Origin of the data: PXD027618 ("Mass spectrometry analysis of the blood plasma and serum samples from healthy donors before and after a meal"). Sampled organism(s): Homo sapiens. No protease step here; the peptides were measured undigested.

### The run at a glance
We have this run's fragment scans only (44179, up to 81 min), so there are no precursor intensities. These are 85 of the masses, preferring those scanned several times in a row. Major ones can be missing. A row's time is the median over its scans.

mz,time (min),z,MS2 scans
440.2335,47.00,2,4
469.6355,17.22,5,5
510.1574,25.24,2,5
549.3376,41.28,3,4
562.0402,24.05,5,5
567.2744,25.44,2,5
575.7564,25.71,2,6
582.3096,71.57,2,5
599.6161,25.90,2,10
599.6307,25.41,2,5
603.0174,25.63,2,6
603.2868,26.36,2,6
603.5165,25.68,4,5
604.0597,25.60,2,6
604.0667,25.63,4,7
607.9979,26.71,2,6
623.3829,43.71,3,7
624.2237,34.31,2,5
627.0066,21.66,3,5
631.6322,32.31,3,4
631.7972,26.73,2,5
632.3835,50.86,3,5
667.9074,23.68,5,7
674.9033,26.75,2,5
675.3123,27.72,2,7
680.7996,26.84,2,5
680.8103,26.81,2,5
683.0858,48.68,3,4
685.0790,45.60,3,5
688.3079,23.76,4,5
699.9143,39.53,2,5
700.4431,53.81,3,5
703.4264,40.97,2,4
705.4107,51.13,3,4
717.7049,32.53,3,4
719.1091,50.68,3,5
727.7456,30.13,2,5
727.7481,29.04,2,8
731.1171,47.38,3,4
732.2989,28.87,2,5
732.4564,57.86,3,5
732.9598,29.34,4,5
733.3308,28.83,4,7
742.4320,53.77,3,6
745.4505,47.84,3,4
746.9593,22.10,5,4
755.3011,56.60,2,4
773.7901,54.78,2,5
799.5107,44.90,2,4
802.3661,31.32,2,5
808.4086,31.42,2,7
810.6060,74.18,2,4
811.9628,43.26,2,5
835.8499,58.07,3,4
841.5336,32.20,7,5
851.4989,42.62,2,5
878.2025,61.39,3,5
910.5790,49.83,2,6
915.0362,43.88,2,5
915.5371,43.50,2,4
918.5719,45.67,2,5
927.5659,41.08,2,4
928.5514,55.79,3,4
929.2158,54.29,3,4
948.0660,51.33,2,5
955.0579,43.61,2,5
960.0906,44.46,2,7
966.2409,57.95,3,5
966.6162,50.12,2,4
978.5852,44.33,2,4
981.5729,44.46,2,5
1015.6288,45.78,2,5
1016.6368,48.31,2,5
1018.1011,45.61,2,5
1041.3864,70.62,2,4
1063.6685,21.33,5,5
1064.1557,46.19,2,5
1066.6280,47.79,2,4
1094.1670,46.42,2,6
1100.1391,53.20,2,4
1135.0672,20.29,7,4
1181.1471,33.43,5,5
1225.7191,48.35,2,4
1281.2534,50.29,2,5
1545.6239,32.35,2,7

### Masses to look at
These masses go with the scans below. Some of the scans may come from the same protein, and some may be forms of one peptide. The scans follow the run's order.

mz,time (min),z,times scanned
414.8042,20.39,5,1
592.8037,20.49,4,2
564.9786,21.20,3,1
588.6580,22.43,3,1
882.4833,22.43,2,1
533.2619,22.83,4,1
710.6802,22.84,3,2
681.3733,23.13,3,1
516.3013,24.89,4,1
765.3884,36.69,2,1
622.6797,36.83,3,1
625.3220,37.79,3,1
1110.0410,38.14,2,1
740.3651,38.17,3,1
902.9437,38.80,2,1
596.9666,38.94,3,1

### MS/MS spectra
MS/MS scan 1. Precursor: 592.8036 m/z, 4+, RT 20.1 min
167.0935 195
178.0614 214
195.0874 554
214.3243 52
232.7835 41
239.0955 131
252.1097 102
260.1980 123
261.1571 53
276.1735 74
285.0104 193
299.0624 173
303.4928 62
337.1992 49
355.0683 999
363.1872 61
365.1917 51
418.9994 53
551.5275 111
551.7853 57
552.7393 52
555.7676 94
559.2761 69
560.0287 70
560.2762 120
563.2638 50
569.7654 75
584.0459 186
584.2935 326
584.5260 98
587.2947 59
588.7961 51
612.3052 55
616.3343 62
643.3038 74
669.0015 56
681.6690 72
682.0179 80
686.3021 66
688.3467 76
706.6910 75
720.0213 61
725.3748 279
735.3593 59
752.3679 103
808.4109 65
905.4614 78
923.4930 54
Fragment assignments: 260.20 -> y2 +KL, 808.41 -> y14(2+), 905.46 -> y16(2+) +GH, 725.37 -> y20(3+), 195.09 -> b2 +GH, 252.11 -> b3 +G, 365.19 -> b4 +L, 559.28 -> b6 +GH, 569.77 -> b11(2+), 167.09 -> a2, 337.20 -> a4
Proposed sequence: GHGLGHGHEQQHGLGHGHKFKL
Match confidence: high
Source protein: Kininogen-1 (KNG1, P01042)

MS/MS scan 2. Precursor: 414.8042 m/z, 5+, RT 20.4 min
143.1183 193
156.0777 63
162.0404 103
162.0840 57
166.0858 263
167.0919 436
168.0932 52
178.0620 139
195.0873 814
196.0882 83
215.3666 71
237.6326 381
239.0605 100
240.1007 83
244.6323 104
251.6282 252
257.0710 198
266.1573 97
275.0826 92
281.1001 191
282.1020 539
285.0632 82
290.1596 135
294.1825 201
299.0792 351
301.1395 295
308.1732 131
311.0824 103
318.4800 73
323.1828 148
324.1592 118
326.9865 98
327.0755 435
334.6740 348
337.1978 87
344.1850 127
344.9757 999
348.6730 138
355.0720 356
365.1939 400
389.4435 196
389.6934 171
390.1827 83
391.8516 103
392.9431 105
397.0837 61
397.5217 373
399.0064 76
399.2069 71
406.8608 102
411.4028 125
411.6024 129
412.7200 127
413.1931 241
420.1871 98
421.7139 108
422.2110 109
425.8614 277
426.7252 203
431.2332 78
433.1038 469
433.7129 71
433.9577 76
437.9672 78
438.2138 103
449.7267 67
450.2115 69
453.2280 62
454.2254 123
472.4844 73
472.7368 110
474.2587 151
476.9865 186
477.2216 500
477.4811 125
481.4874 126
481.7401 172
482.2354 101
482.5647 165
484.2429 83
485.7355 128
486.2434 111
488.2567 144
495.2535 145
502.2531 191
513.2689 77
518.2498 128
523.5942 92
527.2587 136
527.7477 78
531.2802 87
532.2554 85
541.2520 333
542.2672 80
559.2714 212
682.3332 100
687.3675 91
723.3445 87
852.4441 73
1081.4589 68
Fragment assignments: 166.09 -> y1 +F, 294.18 -> y2 +K, 431.23 -> y3 +H, 488.26 -> y4 +G, 244.63 -> y4(2+), 682.33 -> y6 +GH, 852.44 -> y8 +GL, 426.73 -> y8(2+), 495.25 -> y9(2+) +H, 523.59 -> y14(3+), 195.09 -> b2 +HG, 308.17 -> b3 +L, 365.19 -> b4 +G, 502.25 -> b5 +H, 251.63 -> b5(2+), 559.27 -> b6 +G, 348.67 -> b7(2+) +H, 413.19 -> b8(2+) +E, 477.22 -> b9(2+) +Q, 318.48 -> b9(3+), 541.25 -> b10(2+) +Q, 406.86 -> b11(3+) +H, 425.86 -> b12(3+) +G, 723.34 -> b14(2+) +LG, 482.56 -> b14(3+), 290.16 -> b3-H2O, 484.24 -> b5-H2O, 167.09 -> a2, 337.20 -> a4, 474.26 -> a5, 531.28 -> a6, 411.40 -> precursor-NH3(5+), 518.25 -> precursor(4+), 323.18 -> internal GHK, 168.09 -> a2 13C, 196.09 -> b2 13C, 411.60 -> precursor-NH3(5+) 13C
Proposed sequence: HGLGHGHEQQHGLGHGHKF
Match confidence: very high
Source protein: Kininogen-1 (KNG1, P01042)

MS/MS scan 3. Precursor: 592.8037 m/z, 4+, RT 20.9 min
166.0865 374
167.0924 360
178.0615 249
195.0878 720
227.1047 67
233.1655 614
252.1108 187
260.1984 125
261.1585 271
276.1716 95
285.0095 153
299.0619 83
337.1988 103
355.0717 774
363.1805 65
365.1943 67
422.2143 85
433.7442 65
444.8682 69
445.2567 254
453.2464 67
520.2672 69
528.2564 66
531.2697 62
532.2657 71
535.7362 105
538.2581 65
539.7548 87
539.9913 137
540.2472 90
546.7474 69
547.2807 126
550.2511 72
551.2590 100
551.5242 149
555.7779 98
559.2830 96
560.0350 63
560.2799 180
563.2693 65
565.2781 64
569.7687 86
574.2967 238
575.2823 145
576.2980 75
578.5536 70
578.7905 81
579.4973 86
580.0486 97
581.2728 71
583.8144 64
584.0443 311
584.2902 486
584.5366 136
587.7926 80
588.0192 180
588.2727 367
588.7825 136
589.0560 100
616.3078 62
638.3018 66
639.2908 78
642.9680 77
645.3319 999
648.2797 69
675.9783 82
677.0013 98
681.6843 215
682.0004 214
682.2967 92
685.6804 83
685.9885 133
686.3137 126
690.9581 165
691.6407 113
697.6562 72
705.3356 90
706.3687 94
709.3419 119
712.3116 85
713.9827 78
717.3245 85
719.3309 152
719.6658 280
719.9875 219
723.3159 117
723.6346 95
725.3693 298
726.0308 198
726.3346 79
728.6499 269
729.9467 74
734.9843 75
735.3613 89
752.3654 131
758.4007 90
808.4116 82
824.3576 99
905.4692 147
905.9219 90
Same precursor as scan 1. Recurring here: scan 1's b3, b4, b6, b11(2+), y2, y14(2+), y16(2+) and y20(3+).
Fragment assignments: 260.20 -> y2 +KL, 808.41 -> y14(2+), 905.47 -> y16(2+) +GH, 706.37 -> y19(3+) +LGH, 725.37 -> y20(3+) +G, 578.55 -> y21(4+) +H, 195.09 -> b2 +GH, 252.11 -> b3 +G, 365.19 -> b4 +L, 422.21 -> b5 +G, 559.28 -> b6 +H, 569.77 -> b11(2+), 638.30 -> b12(2+) +H, 444.87 -> b13(3+) +G, 167.09 -> a2, 337.20 -> a4
Proposed sequence: GHGLGHGHEQQHGLGHGHKFKL
Match confidence: high
Source protein: Kininogen-1 (KNG1, P01042)

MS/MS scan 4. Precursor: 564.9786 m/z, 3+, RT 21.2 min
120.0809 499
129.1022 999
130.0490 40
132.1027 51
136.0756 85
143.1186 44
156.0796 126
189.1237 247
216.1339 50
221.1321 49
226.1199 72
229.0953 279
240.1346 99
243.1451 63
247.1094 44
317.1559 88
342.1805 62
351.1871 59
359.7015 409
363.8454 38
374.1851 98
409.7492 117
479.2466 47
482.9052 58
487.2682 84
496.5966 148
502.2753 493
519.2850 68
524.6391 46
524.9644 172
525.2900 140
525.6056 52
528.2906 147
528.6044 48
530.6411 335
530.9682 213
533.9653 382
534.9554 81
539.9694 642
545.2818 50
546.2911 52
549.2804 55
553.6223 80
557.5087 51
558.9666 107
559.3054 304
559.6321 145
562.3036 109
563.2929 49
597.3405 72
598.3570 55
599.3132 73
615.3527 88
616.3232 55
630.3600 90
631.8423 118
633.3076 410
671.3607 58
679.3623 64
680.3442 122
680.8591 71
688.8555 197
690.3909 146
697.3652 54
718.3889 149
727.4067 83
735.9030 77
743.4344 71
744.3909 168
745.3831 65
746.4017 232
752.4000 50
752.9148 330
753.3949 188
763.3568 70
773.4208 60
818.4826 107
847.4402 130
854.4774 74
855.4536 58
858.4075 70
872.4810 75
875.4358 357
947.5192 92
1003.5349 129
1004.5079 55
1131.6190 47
Fragment assignments: 189.12 -> y2 +LG, 216.13 -> y4(2+) +NK, 562.30 -> y5 +M, 690.39 -> y6 +K, 818.48 -> y7 +K, 409.75 -> y7(2+), 947.52 -> y8 +E, 773.42 -> y13(2+), 633.31 -> b5, 317.16 -> b5(2+), 746.40 -> b6 +I, 875.44 -> b7 +E, 1003.53 -> b8 +K, 502.28 -> b8(2+), 1131.62 -> b9 +K, 631.84 -> b10(2+) +M, 688.86 -> b11(2+) +N, 752.91 -> b12(2+) +K, 545.28 -> y5-NH3, 374.19 -> b3-NH3, 858.41 -> b7-NH3, 680.34 -> b11-NH3(2+), 744.39 -> b12-NH3(2+), 847.44 -> a7, 558.97 -> precursor-H2O(3+), 559.31 -> precursor-NH3(3+), 487.27 -> internal MNKL, 120.08 -> F immonium
Proposed sequence: FSRQNIEKKMNKLG
Match confidence: very high
Source protein: Caveolae-associated protein 2 (CAVIN2, O95810)

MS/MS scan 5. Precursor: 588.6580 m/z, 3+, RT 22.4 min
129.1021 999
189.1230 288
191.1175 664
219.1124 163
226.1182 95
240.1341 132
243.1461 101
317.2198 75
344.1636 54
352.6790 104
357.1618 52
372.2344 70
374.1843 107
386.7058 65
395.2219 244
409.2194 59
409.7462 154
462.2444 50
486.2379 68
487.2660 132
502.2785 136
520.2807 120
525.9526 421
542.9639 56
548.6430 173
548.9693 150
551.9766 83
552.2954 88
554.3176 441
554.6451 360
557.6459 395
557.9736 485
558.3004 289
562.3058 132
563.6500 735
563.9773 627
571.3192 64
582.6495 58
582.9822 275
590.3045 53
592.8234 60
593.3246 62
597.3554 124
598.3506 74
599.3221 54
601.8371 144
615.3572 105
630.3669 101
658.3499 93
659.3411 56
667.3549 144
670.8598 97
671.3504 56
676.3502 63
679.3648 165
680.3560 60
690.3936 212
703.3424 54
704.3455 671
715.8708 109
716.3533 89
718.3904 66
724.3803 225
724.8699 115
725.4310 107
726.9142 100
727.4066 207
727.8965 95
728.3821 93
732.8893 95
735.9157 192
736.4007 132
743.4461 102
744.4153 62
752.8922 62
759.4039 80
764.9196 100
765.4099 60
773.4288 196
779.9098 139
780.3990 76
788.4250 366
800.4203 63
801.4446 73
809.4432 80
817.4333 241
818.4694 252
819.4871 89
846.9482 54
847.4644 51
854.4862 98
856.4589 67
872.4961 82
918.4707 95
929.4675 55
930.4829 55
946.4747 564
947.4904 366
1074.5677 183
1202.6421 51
Against scan 4, the neutral mass is about 71.04 Da heavier. The peaks in common include that scan's y2, y5, y6, y7(2+) and y13(2+). Moved by the same mass, divided by the ion's charge: scan 4's b5 to 704.35 (b6 here), b5(2+) to 352.68 (b6(2+) here), b6 to 817.43 (b7 here), b7 to 946.47 (b8 here), b8 to 1074.57 (b9 here).
Fragment assignments: 189.12 -> y2 +LG, 317.22 -> y3 +K, 562.31 -> y5 +MN, 690.39 -> y6 +K, 409.75 -> y7(2+) +K, 773.43 -> y13(2+), 219.11 -> b2 +AF, 462.24 -> b4 +SR, 590.30 -> b5 +Q, 704.35 -> b6 +N, 352.68 -> b6(2+), 817.43 -> b7 +I, 409.22 -> b7(2+), 946.47 -> b8 +E, 1074.57 -> b9 +K, 601.84 -> b10(2+) +K, 667.35 -> b11(2+) +M, 724.38 -> b12(2+) +N, 788.43 -> b13(2+) +K, 764.92 -> y13-NH3(2+), 344.16 -> b6-NH3(2+), 592.82 -> b10-H2O(2+), 593.32 -> b10-NH3(2+), 658.35 -> b11-H2O(2+), 715.87 -> b12-NH3(2+), 779.91 -> b13-NH3(2+), 191.12 -> a2, 676.35 -> a6, 582.65 -> precursor-H2O(3+), 582.98 -> precursor-NH3(3+), 374.18 -> internal KMN, 486.24 -> internal SRQN, 487.27 -> internal MNKL, 502.28 -> internal KKMN
Proposed sequence: AFSRQNIEKKMNKLG
Match confidence: very high
Source protein: Caveolae-associated protein 2 (CAVIN2, O95810)

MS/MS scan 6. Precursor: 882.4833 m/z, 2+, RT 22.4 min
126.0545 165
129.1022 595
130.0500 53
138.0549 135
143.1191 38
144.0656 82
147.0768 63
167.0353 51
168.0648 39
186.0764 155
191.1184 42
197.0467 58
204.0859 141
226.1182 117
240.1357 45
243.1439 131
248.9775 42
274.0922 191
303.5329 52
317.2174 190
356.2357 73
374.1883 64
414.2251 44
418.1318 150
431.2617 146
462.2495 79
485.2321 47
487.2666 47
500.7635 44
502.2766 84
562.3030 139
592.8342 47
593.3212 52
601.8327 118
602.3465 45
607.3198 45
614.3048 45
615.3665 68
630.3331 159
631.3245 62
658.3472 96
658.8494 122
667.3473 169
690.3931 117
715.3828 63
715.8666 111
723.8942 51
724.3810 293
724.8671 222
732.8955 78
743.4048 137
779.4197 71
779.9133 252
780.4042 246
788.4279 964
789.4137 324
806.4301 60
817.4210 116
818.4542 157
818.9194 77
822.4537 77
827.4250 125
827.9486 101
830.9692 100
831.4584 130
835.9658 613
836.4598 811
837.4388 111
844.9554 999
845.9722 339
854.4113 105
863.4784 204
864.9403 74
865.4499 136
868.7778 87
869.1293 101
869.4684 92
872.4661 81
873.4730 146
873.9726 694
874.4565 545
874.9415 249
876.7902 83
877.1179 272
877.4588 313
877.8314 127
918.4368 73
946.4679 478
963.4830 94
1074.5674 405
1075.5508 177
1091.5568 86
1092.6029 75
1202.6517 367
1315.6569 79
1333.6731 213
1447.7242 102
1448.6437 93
The same neutral mass as scan 5, at another charge and at about the same time. Shared peaks include that scan's b9, b10(2+), b11(2+), b12(2+), b13(2+), y3, y5 and y6.
Fragment assignments: 317.22 -> y3 +KLG, 431.26 -> y4 +N, 562.30 -> y5 +M, 690.39 -> y6 +K, 462.25 -> b4, 817.42 -> b7 +QNI, 946.47 -> b8 +E, 1074.57 -> b9 +K, 1202.65 -> b10 +K, 601.83 -> b10(2+), 667.35 -> b11(2+) +M, 1447.72 -> b12 +N, 724.38 -> b12(2+), 788.43 -> b13(2+) +K, 844.96 -> b14(2+) +L, 592.83 -> b10-H2O(2+), 593.32 -> b10-NH3(2+), 658.35 -> b11-H2O(2+), 658.85 -> b11-NH3(2+), 715.38 -> b12-H2O(2+), 715.87 -> b12-NH3(2+), 779.42 -> b13-H2O(2+), 779.91 -> b13-NH3(2+), 835.97 -> b14-H2O(2+), 836.46 -> b14-NH3(2+), 191.12 -> a2, 873.47 -> precursor-H2O(2+), 873.97 -> precursor-NH3(2+), 243.14 -> internal NK, 485.23 -> internal QNIE, 487.27 -> internal MNKL, 502.28 -> internal KKMN
Proposed sequence: AFSRQNIEKKMNKLG
Match confidence: very high
Source protein: Caveolae-associated protein 2 (CAVIN2, O95810)

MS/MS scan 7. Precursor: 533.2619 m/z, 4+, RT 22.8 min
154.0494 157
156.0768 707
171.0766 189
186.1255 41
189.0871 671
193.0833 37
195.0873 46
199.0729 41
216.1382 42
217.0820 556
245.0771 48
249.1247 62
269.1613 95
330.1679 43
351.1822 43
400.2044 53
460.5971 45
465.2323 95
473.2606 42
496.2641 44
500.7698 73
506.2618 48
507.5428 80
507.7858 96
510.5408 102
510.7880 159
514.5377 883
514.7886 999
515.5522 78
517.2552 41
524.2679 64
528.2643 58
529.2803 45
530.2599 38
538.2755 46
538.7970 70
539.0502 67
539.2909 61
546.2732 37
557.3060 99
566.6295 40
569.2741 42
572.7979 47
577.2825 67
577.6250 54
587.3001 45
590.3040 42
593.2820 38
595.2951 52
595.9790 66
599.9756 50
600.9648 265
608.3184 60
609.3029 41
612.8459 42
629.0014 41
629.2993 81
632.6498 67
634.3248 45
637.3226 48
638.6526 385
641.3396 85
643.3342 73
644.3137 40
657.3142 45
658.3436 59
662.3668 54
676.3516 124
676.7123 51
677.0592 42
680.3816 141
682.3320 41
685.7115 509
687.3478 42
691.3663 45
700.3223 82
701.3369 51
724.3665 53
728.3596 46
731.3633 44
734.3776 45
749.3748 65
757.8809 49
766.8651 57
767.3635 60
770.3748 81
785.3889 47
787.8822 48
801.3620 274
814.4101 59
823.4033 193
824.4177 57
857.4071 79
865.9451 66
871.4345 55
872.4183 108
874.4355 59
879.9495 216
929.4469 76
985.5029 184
Fragment assignments: 156.08 -> y1 +H, 269.16 -> y2 +I, 400.20 -> y3 +M, 700.32 -> y6 +AND, 801.36 -> y7 +T, 929.45 -> y8 +K, 465.23 -> y8(2+), 529.28 -> y9(2+) +K, 572.80 -> y10(2+) +S, 637.32 -> y11(2+) +E, 577.28 -> y15(3+), 600.96 -> y16(3+) +A, 638.65 -> y17(3+) +L, 217.08 -> b2 +SE, 330.17 -> b3 +L, 857.41 -> b8, 577.63 -> b16(3+), 199.07 -> b2-H2O, 724.37 -> b7-H2O, 189.09 -> a2
Proposed sequence: SELANARDESKKTANDMIH
Match confidence: very high
Source protein: Moesin (MSN, P26038)

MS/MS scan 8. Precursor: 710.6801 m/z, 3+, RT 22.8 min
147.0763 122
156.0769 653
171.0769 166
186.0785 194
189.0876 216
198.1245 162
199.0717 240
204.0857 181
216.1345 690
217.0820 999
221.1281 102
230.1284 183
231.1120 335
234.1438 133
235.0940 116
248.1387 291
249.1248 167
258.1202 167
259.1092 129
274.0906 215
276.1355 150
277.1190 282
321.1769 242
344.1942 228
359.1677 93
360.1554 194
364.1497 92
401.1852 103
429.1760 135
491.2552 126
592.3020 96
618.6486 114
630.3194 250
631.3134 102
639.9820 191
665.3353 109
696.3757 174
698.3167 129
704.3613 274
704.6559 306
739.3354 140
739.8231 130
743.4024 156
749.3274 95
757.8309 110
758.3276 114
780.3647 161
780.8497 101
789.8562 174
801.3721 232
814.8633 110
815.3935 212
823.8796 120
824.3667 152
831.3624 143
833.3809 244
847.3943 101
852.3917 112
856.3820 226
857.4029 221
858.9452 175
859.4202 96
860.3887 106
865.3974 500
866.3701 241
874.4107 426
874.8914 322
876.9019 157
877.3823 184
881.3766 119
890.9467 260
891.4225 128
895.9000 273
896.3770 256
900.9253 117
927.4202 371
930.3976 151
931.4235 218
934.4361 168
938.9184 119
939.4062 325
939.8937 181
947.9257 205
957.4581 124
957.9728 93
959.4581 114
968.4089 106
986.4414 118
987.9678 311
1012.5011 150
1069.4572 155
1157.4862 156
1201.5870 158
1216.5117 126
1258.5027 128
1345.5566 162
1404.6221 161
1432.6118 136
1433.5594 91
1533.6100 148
Same neutral mass as scan 7, at another charge and at about the same time. Shared peaks include scan 7's b2, b8 and y1.
Fragment assignments: 156.08 -> y1 +H, 258.12 -> y4(2+) +DMI, 401.19 -> y7(2+) +TAN, 865.40 -> y15(2+), 900.93 -> y16(2+) +A, 957.46 -> y17(2+) +L, 217.08 -> b2 +SE, 857.40 -> b8, 986.44 -> b9 +E, 1201.59 -> b11 +SK, 665.34 -> b12(2+) +K, 931.42 -> b17(2+), 987.97 -> b18(2+) +I, 199.07 -> b2-H2O, 189.09 -> a2, 704.66 -> precursor-H2O(3+)
Proposed sequence: SELANARDESKKTANDMIH
Match confidence: very high
Source protein: Moesin (MSN, P26038)

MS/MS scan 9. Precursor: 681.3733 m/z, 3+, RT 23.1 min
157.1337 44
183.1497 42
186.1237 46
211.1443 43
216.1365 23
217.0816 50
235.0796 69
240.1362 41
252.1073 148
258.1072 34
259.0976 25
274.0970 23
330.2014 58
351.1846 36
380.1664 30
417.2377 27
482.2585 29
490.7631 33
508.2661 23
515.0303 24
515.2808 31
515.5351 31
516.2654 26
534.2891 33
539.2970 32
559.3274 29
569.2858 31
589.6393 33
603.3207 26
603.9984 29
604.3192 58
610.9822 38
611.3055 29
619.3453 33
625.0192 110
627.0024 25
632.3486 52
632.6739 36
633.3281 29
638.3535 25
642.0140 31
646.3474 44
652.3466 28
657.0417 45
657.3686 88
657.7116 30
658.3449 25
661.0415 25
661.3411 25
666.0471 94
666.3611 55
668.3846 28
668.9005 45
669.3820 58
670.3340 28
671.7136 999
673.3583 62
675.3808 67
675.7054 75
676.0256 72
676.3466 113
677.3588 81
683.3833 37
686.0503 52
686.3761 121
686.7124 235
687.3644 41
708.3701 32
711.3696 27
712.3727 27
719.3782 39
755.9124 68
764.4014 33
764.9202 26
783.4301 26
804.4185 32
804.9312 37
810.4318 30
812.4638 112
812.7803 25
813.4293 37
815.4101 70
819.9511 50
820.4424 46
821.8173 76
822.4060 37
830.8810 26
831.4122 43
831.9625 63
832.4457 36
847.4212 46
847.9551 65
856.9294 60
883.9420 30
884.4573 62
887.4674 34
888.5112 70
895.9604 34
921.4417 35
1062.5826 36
Fragment assignments: 330.20 -> y3 +PLT, 417.24 -> y4 +S, 888.51 -> y8, 1062.58 -> y10 +SS, 711.37 -> y14(2+), 831.96 -> y16(2+) +KI, 252.11 -> b2 +NH, 380.17 -> b3 +Q, 508.27 -> b4 +K, 708.37 -> b6 +IS, 490.76 -> b9(2+) +SGK, 534.29 -> b10(2+) +S, 813.43 -> b15(2+), 235.08 -> b2-NH3, 604.32 -> b5-NH3, 482.26 -> b9-NH3(2+), 569.29 -> b11-NH3(2+), 804.42 -> b15-H2O(2+), 804.93 -> b15-NH3(2+), 847.96 -> b16-H2O(2+), 675.38 -> precursor-H2O(3+), 675.71 -> precursor-NH3(3+)
Proposed sequence: NHQKISSGKSSPFKVSPLT
Match confidence: very high
Source protein: Caveolae-associated protein 2 (CAVIN2, O95810)

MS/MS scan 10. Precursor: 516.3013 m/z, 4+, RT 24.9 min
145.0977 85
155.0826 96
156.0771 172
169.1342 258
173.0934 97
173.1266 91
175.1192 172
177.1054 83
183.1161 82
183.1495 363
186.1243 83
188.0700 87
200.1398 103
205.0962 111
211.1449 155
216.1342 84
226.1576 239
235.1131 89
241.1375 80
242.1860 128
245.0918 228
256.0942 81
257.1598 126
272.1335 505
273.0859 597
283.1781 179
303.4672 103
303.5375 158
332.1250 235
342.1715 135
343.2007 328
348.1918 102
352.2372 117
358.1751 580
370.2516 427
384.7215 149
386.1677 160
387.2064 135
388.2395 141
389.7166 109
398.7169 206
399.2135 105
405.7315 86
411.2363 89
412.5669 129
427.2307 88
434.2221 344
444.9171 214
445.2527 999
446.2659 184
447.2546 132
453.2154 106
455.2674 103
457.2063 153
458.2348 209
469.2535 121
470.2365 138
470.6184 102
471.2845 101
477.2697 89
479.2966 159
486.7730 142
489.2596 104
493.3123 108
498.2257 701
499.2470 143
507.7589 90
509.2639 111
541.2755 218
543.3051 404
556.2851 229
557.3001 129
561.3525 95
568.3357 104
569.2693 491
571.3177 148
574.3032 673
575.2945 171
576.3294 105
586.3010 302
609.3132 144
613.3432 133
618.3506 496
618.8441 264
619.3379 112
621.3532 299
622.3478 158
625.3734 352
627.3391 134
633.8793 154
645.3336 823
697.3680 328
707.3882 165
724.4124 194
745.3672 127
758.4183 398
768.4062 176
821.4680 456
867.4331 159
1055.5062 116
Fragment assignments: 343.20 -> y3 +PIN, 471.28 -> y4 +K, 568.34 -> y5 +P, 625.37 -> y6 +G, 633.88 -> y12(2+), 477.27 -> y18(4+), 272.13 -> b2 +RD, 498.23 -> b4 +PE, 569.27 -> b5 +A, 697.37 -> b6 +K, 398.72 -> b7(2+) +V, 427.23 -> b8(2+) +G, 557.30 -> b10(2+) +FL, 621.35 -> b11(2+) +K, 389.72 -> b7-H2O(2+), 470.24 -> a4
Proposed sequence: RDPEAKVGFLKPVGPKPIN
Match confidence: very high
Source protein: FYN-binding protein 1 (FYB1, O15117)

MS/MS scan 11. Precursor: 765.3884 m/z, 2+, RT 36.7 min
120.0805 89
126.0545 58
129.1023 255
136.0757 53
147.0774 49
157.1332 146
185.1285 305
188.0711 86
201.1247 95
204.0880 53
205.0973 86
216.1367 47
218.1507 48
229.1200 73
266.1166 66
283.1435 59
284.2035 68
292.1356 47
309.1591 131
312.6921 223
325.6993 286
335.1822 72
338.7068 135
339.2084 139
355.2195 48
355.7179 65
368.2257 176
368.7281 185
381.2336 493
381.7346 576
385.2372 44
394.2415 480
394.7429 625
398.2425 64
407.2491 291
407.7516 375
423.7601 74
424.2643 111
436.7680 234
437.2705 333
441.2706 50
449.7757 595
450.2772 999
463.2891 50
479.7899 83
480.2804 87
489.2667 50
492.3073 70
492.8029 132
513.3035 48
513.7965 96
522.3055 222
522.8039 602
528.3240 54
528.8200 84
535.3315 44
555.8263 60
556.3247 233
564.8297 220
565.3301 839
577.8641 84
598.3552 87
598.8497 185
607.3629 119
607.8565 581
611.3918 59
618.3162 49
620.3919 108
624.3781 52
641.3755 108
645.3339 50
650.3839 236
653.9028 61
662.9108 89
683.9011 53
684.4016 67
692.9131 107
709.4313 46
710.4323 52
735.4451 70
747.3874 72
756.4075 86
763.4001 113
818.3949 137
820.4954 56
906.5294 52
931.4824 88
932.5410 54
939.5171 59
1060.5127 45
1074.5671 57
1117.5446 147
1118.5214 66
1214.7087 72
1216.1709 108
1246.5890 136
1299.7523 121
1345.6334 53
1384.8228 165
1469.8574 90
Fragment assignments: 218.15 -> y2 +KA, 489.27 -> y5 +AAE, 618.32 -> y6 +E, 818.39 -> y8 +AE, 931.48 -> y9 +I, 1060.51 -> y10 +E, 1117.54 -> y11 +G, 1246.59 -> y12 +E, 1345.63 -> y13 +V, 185.13 -> b2 +AL, 284.20 -> b3 +V, 201.12 -> y2-NH3, 157.13 -> a2
Proposed sequence: ALVEGEIAEEAAEKA
Match confidence: high
Source protein: Caveolae-associated protein 2 (CAVIN2, O95810)

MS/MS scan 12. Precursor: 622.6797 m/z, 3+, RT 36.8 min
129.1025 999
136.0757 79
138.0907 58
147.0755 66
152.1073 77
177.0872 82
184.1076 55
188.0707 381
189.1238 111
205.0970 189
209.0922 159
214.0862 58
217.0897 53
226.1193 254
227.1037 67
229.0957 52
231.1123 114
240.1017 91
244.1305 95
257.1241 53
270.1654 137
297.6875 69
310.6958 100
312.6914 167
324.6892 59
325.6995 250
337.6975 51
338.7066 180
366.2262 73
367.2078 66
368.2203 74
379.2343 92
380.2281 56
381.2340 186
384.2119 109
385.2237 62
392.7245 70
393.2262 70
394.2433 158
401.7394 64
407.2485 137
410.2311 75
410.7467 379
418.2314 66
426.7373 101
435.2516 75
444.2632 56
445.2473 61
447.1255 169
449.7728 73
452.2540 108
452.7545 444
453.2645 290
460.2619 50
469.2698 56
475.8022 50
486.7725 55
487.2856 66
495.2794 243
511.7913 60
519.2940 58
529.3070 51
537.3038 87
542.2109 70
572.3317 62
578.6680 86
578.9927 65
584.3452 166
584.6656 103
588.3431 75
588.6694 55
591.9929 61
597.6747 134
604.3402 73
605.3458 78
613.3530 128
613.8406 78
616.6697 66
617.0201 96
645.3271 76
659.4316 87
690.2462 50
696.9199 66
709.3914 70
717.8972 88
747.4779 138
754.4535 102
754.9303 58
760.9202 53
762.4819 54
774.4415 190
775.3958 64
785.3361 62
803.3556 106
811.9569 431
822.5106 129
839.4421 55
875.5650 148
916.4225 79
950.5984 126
Fragment assignments: 189.12 -> y2 +LG, 822.51 -> y7, 950.60 -> y8 +K, 475.80 -> y8(2+), 696.92 -> y12(2+), 754.45 -> y13(2+) +D, 811.96 -> y14(2+) +D, 244.13 -> b2 +DK, 690.25 -> b6, 803.36 -> b7 +L, 916.42 -> b8 +I, 839.44 -> b14(2+), 226.12 -> b2-H2O, 227.10 -> b2-NH3, 785.34 -> b7-H2O, 616.67 -> precursor-H2O(3+), 136.08 -> Y immonium
Proposed sequence: DKDDESLIKYKKTLLG
Match confidence: very high
Source protein: Rho GDP-dissociation inhibitor 2 (ARHGDIB, P52566)

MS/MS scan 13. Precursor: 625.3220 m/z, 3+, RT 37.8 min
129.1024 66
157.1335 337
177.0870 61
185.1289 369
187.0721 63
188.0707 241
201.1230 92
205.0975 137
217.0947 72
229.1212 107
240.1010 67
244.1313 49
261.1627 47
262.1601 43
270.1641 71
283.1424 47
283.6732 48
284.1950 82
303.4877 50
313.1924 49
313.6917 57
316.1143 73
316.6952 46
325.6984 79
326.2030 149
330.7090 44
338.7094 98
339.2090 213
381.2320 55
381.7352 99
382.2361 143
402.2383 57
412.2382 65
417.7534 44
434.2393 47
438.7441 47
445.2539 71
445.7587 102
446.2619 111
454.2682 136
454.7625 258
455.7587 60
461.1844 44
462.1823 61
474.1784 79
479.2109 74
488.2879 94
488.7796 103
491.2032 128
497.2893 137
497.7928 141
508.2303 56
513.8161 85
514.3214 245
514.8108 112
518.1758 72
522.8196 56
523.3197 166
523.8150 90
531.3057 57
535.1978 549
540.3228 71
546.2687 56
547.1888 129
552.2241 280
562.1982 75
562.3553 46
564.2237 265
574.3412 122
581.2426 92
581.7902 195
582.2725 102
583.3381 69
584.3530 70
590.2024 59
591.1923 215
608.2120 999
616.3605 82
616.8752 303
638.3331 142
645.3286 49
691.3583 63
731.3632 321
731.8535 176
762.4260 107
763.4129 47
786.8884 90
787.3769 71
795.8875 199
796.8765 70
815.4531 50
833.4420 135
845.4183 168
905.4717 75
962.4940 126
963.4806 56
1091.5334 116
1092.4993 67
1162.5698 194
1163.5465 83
Relative to scan 11, the neutral mass is about 344.18 Da heavier. The peaks in common include scan 11's b2 and b3. Moved by the same mass: that scan's y5 to 833.44 (y8 here), y6 to 962.49 (y9 here), y8 to 1162.57 (y11 here).
Fragment assignments: 434.24 -> y4, 833.44 -> y8, 962.49 -> y9 +E, 1091.53 -> y10 +E, 546.27 -> y10(2+), 1162.57 -> y11 +A, 581.79 -> y11(2+), 638.33 -> y12(2+) +I, 731.36 -> y14(2+) +GE, 795.89 -> y15(2+) +E, 845.42 -> y16(2+) +V, 185.13 -> b2 +AL, 284.20 -> b3 +V, 815.45 -> y8-H2O, 786.89 -> y15-H2O(2+), 787.38 -> y15-NH3(2+), 157.13 -> a2, 316.11 -> internal EGE
Proposed sequence: ALVEGEIAEEAAEKATSR
Match confidence: very high
Source protein: Caveolae-associated protein 2 (CAVIN2, O95810)

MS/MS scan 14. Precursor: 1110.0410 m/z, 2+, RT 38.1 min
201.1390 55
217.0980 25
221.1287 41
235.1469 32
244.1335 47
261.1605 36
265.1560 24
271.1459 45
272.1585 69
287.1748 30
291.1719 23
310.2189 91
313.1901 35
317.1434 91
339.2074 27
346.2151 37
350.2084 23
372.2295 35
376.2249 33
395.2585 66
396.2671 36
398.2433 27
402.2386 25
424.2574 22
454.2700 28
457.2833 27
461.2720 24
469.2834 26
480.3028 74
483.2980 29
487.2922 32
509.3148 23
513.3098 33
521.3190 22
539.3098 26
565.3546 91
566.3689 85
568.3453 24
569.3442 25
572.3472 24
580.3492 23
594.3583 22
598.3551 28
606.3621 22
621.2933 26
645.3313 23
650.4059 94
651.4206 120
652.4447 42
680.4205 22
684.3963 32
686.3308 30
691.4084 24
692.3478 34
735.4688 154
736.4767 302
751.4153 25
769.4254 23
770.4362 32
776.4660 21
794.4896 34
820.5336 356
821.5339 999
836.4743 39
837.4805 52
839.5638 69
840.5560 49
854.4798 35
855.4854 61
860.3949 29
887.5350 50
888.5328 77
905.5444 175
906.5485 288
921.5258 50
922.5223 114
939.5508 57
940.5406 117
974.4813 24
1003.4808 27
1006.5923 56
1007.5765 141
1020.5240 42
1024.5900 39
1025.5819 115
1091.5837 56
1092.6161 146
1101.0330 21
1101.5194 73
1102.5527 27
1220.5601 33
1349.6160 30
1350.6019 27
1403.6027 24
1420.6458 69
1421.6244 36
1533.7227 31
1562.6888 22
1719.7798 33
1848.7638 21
Fragment assignments: 621.29 -> y6, 1020.52 -> y10, 1220.56 -> y12 +EA, 1349.62 -> y13 +E, 1420.65 -> y14 +A, 1533.72 -> y15 +I, 1719.78 -> y17 +GE, 860.39 -> y17(2+), 974.48 -> y19(2+) +VE, 272.16 -> b3 +SAL, 686.33 -> b7, 1003.48 -> y10-NH3, 1403.60 -> y14-NH3, 1101.03 -> precursor-H2O(2+), 1101.52 -> precursor-NH3(2+)
Proposed sequence: SALVEGEIAEEAAEKATSRGSN
Match confidence: high
Source protein: Caveolae-associated protein 2 (CAVIN2, O95810)

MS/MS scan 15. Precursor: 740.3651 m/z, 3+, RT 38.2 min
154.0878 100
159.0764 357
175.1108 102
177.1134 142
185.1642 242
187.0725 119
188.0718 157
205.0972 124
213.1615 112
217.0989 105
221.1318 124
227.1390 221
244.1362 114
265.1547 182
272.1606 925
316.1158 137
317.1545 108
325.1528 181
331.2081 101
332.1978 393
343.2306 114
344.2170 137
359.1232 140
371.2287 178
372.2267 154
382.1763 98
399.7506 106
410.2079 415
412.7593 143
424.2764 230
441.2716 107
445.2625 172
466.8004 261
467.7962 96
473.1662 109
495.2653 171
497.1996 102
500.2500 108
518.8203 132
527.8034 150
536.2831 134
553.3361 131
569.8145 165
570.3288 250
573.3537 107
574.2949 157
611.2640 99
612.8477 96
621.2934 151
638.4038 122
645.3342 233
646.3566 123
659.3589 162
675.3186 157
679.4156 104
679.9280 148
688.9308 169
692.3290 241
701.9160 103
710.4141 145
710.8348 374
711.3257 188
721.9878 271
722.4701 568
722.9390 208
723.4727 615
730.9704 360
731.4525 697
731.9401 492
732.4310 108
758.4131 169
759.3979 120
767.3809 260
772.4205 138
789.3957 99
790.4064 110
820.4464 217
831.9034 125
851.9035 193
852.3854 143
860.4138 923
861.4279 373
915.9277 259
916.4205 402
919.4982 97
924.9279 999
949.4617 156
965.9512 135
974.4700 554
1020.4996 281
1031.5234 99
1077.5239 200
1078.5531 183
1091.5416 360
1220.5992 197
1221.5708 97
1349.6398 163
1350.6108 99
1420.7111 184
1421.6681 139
Same neutral mass as scan 14, in a different charge state and at about the same time. Recurring here: scan 14's b3, y6, y13, y17(2+) and y19(2+).
Fragment assignments: 621.29 -> y6, 692.33 -> y7 +A, 949.46 -> y9 +EK, 1020.50 -> y10 +A, 1091.54 -> y11 +A, 1220.60 -> y12 +E, 1349.64 -> y13 +E, 675.32 -> y13(2+), 710.83 -> y14(2+) +A, 767.38 -> y15(2+) +I, 831.90 -> y16(2+) +E, 860.41 -> y17(2+) +G, 924.93 -> y18(2+) +E, 974.47 -> y19(2+) +V, 159.08 -> b2 +SA, 272.16 -> b3 +L, 371.23 -> b4 +V, 851.90 -> y17-NH3(2+), 915.93 -> y18-H2O(2+), 916.42 -> y18-NH3(2+), 965.95 -> y19-NH3(2+), 316.12 -> internal EGE
Proposed sequence: SALVEGEIAEEAAEKATSRGSN
Match confidence: very high
Source protein: Caveolae-associated protein 2 (CAVIN2, O95810)

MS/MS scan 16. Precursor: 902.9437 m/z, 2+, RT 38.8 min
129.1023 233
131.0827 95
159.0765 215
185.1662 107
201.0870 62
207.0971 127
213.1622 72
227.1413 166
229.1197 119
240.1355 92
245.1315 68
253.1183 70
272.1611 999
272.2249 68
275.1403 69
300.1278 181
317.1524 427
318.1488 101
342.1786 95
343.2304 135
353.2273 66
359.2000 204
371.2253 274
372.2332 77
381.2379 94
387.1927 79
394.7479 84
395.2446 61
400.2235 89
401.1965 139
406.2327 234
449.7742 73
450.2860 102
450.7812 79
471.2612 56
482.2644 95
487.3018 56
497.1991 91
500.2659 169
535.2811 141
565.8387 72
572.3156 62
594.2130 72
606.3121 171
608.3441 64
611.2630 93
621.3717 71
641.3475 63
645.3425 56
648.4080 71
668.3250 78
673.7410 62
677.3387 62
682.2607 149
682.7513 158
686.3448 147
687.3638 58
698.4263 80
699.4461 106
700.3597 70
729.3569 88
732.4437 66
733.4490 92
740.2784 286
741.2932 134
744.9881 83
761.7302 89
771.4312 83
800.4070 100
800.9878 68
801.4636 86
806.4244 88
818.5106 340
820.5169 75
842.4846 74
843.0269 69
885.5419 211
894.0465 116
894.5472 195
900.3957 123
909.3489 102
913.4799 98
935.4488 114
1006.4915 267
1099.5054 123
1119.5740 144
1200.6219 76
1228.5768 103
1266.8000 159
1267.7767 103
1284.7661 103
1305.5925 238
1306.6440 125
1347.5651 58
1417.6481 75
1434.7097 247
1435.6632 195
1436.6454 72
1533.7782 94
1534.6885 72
Compared with scan 14, the neutral mass is about 414.19 Da lighter. Recurring here: that scan's b3 and b7. Shifted by that mass: that scan's y6 to 207.10 (y2 here), y17 to 1305.59 (y13 here).
Fragment assignments: 207.10 -> y2 +TS, 406.23 -> y4 +KA, 535.28 -> y5 +E, 606.31 -> y6 +A, 677.34 -> y7 +A, 935.45 -> y9 +EE, 1119.57 -> y11 +IA, 1305.59 -> y13 +GE, 159.08 -> b2 +SA, 272.16 -> b3 +L, 371.23 -> b4 +V, 500.27 -> b5 +E, 686.34 -> b7 +GE, 1417.65 -> y14-NH3, 482.26 -> b5-H2O, 668.33 -> b7-H2O, 131.08 -> a2
Proposed sequence: SALVEGEIAEEAAEKATS
Match confidence: very high
Source protein: Caveolae-associated protein 2 (CAVIN2, O95810)

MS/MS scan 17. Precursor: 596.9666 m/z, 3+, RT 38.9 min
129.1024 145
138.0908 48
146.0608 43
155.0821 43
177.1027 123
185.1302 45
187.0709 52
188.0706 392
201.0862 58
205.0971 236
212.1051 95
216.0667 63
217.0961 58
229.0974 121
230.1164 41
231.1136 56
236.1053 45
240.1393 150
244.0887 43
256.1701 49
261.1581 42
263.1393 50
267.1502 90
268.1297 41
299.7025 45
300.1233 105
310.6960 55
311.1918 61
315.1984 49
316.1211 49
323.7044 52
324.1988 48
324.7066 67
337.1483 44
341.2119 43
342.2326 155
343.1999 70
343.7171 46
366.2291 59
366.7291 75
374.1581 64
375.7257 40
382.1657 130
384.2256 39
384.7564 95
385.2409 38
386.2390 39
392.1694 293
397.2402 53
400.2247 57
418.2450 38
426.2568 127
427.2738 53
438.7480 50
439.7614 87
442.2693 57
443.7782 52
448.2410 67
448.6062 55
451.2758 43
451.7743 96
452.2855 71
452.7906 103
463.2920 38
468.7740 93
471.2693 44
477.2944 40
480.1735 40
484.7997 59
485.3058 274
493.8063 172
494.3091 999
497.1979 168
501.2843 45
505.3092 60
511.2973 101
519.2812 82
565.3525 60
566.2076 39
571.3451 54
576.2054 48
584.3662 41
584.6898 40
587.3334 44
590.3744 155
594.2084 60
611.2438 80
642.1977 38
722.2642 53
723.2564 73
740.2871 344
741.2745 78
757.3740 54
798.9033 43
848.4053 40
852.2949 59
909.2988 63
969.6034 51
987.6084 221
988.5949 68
Fragment assignments: 448.24 -> y4, 519.28 -> y5 +A, 848.41 -> y8 +EEA, 230.12 -> b3 +ASA, 343.20 -> b4 +L, 442.27 -> b5 +V, 757.37 -> b8 +EGE, 212.11 -> b3-H2O
Proposed sequence: ASALVEGEIAEEAAEKAT
Match confidence: high
Source protein: Caveolae-associated protein 2 (CAVIN2, O95810)

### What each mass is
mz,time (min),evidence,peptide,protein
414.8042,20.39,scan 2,HGLGHGHEQQHGLGHGHKF,KNG1
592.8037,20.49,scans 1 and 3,GHGLGHGHEQQHGLGHGHKFKL,KNG1
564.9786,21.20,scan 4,FSRQNIEKKMNKLG,CAVIN2
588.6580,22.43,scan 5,AFSRQNIEKKMNKLG,CAVIN2
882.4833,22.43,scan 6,AFSRQNIEKKMNKLG,CAVIN2
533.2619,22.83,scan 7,SELANARDESKKTANDMIH,MSN
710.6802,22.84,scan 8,SELANARDESKKTANDMIH,MSN
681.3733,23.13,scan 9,NHQKISSGKSSPFKVSPLT,CAVIN2
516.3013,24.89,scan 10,RDPEAKVGFLKPVGPKPIN,FYB1
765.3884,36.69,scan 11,ALVEGEIAEEAAEKA,CAVIN2
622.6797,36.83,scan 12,DKDDESLIKYKKTLLG,ARHGDIB
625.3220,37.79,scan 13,ALVEGEIAEEAAEKATSR,CAVIN2
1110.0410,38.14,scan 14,SALVEGEIAEEAAEKATSRGSN,CAVIN2
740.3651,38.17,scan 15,SALVEGEIAEEAAEKATSRGSN,CAVIN2
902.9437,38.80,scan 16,SALVEGEIAEEAAEKATS,CAVIN2
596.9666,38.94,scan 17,ASALVEGEIAEEAAEKAT,CAVIN2

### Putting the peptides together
- Scans 1, 2 and 3: 2 peptides of Kininogen-1 (KNG1, P01042). These scans cover residues 458-479 of its 644 residues.
- Scans 4, 5, 6, 9, 11, 13, 14, 15, 16 and 17: 8 peptides of Caveolae-associated protein 2 (CAVIN2, O95810). These scans cover residues 245-259, 278-296 and 343-365 of its 425 residues.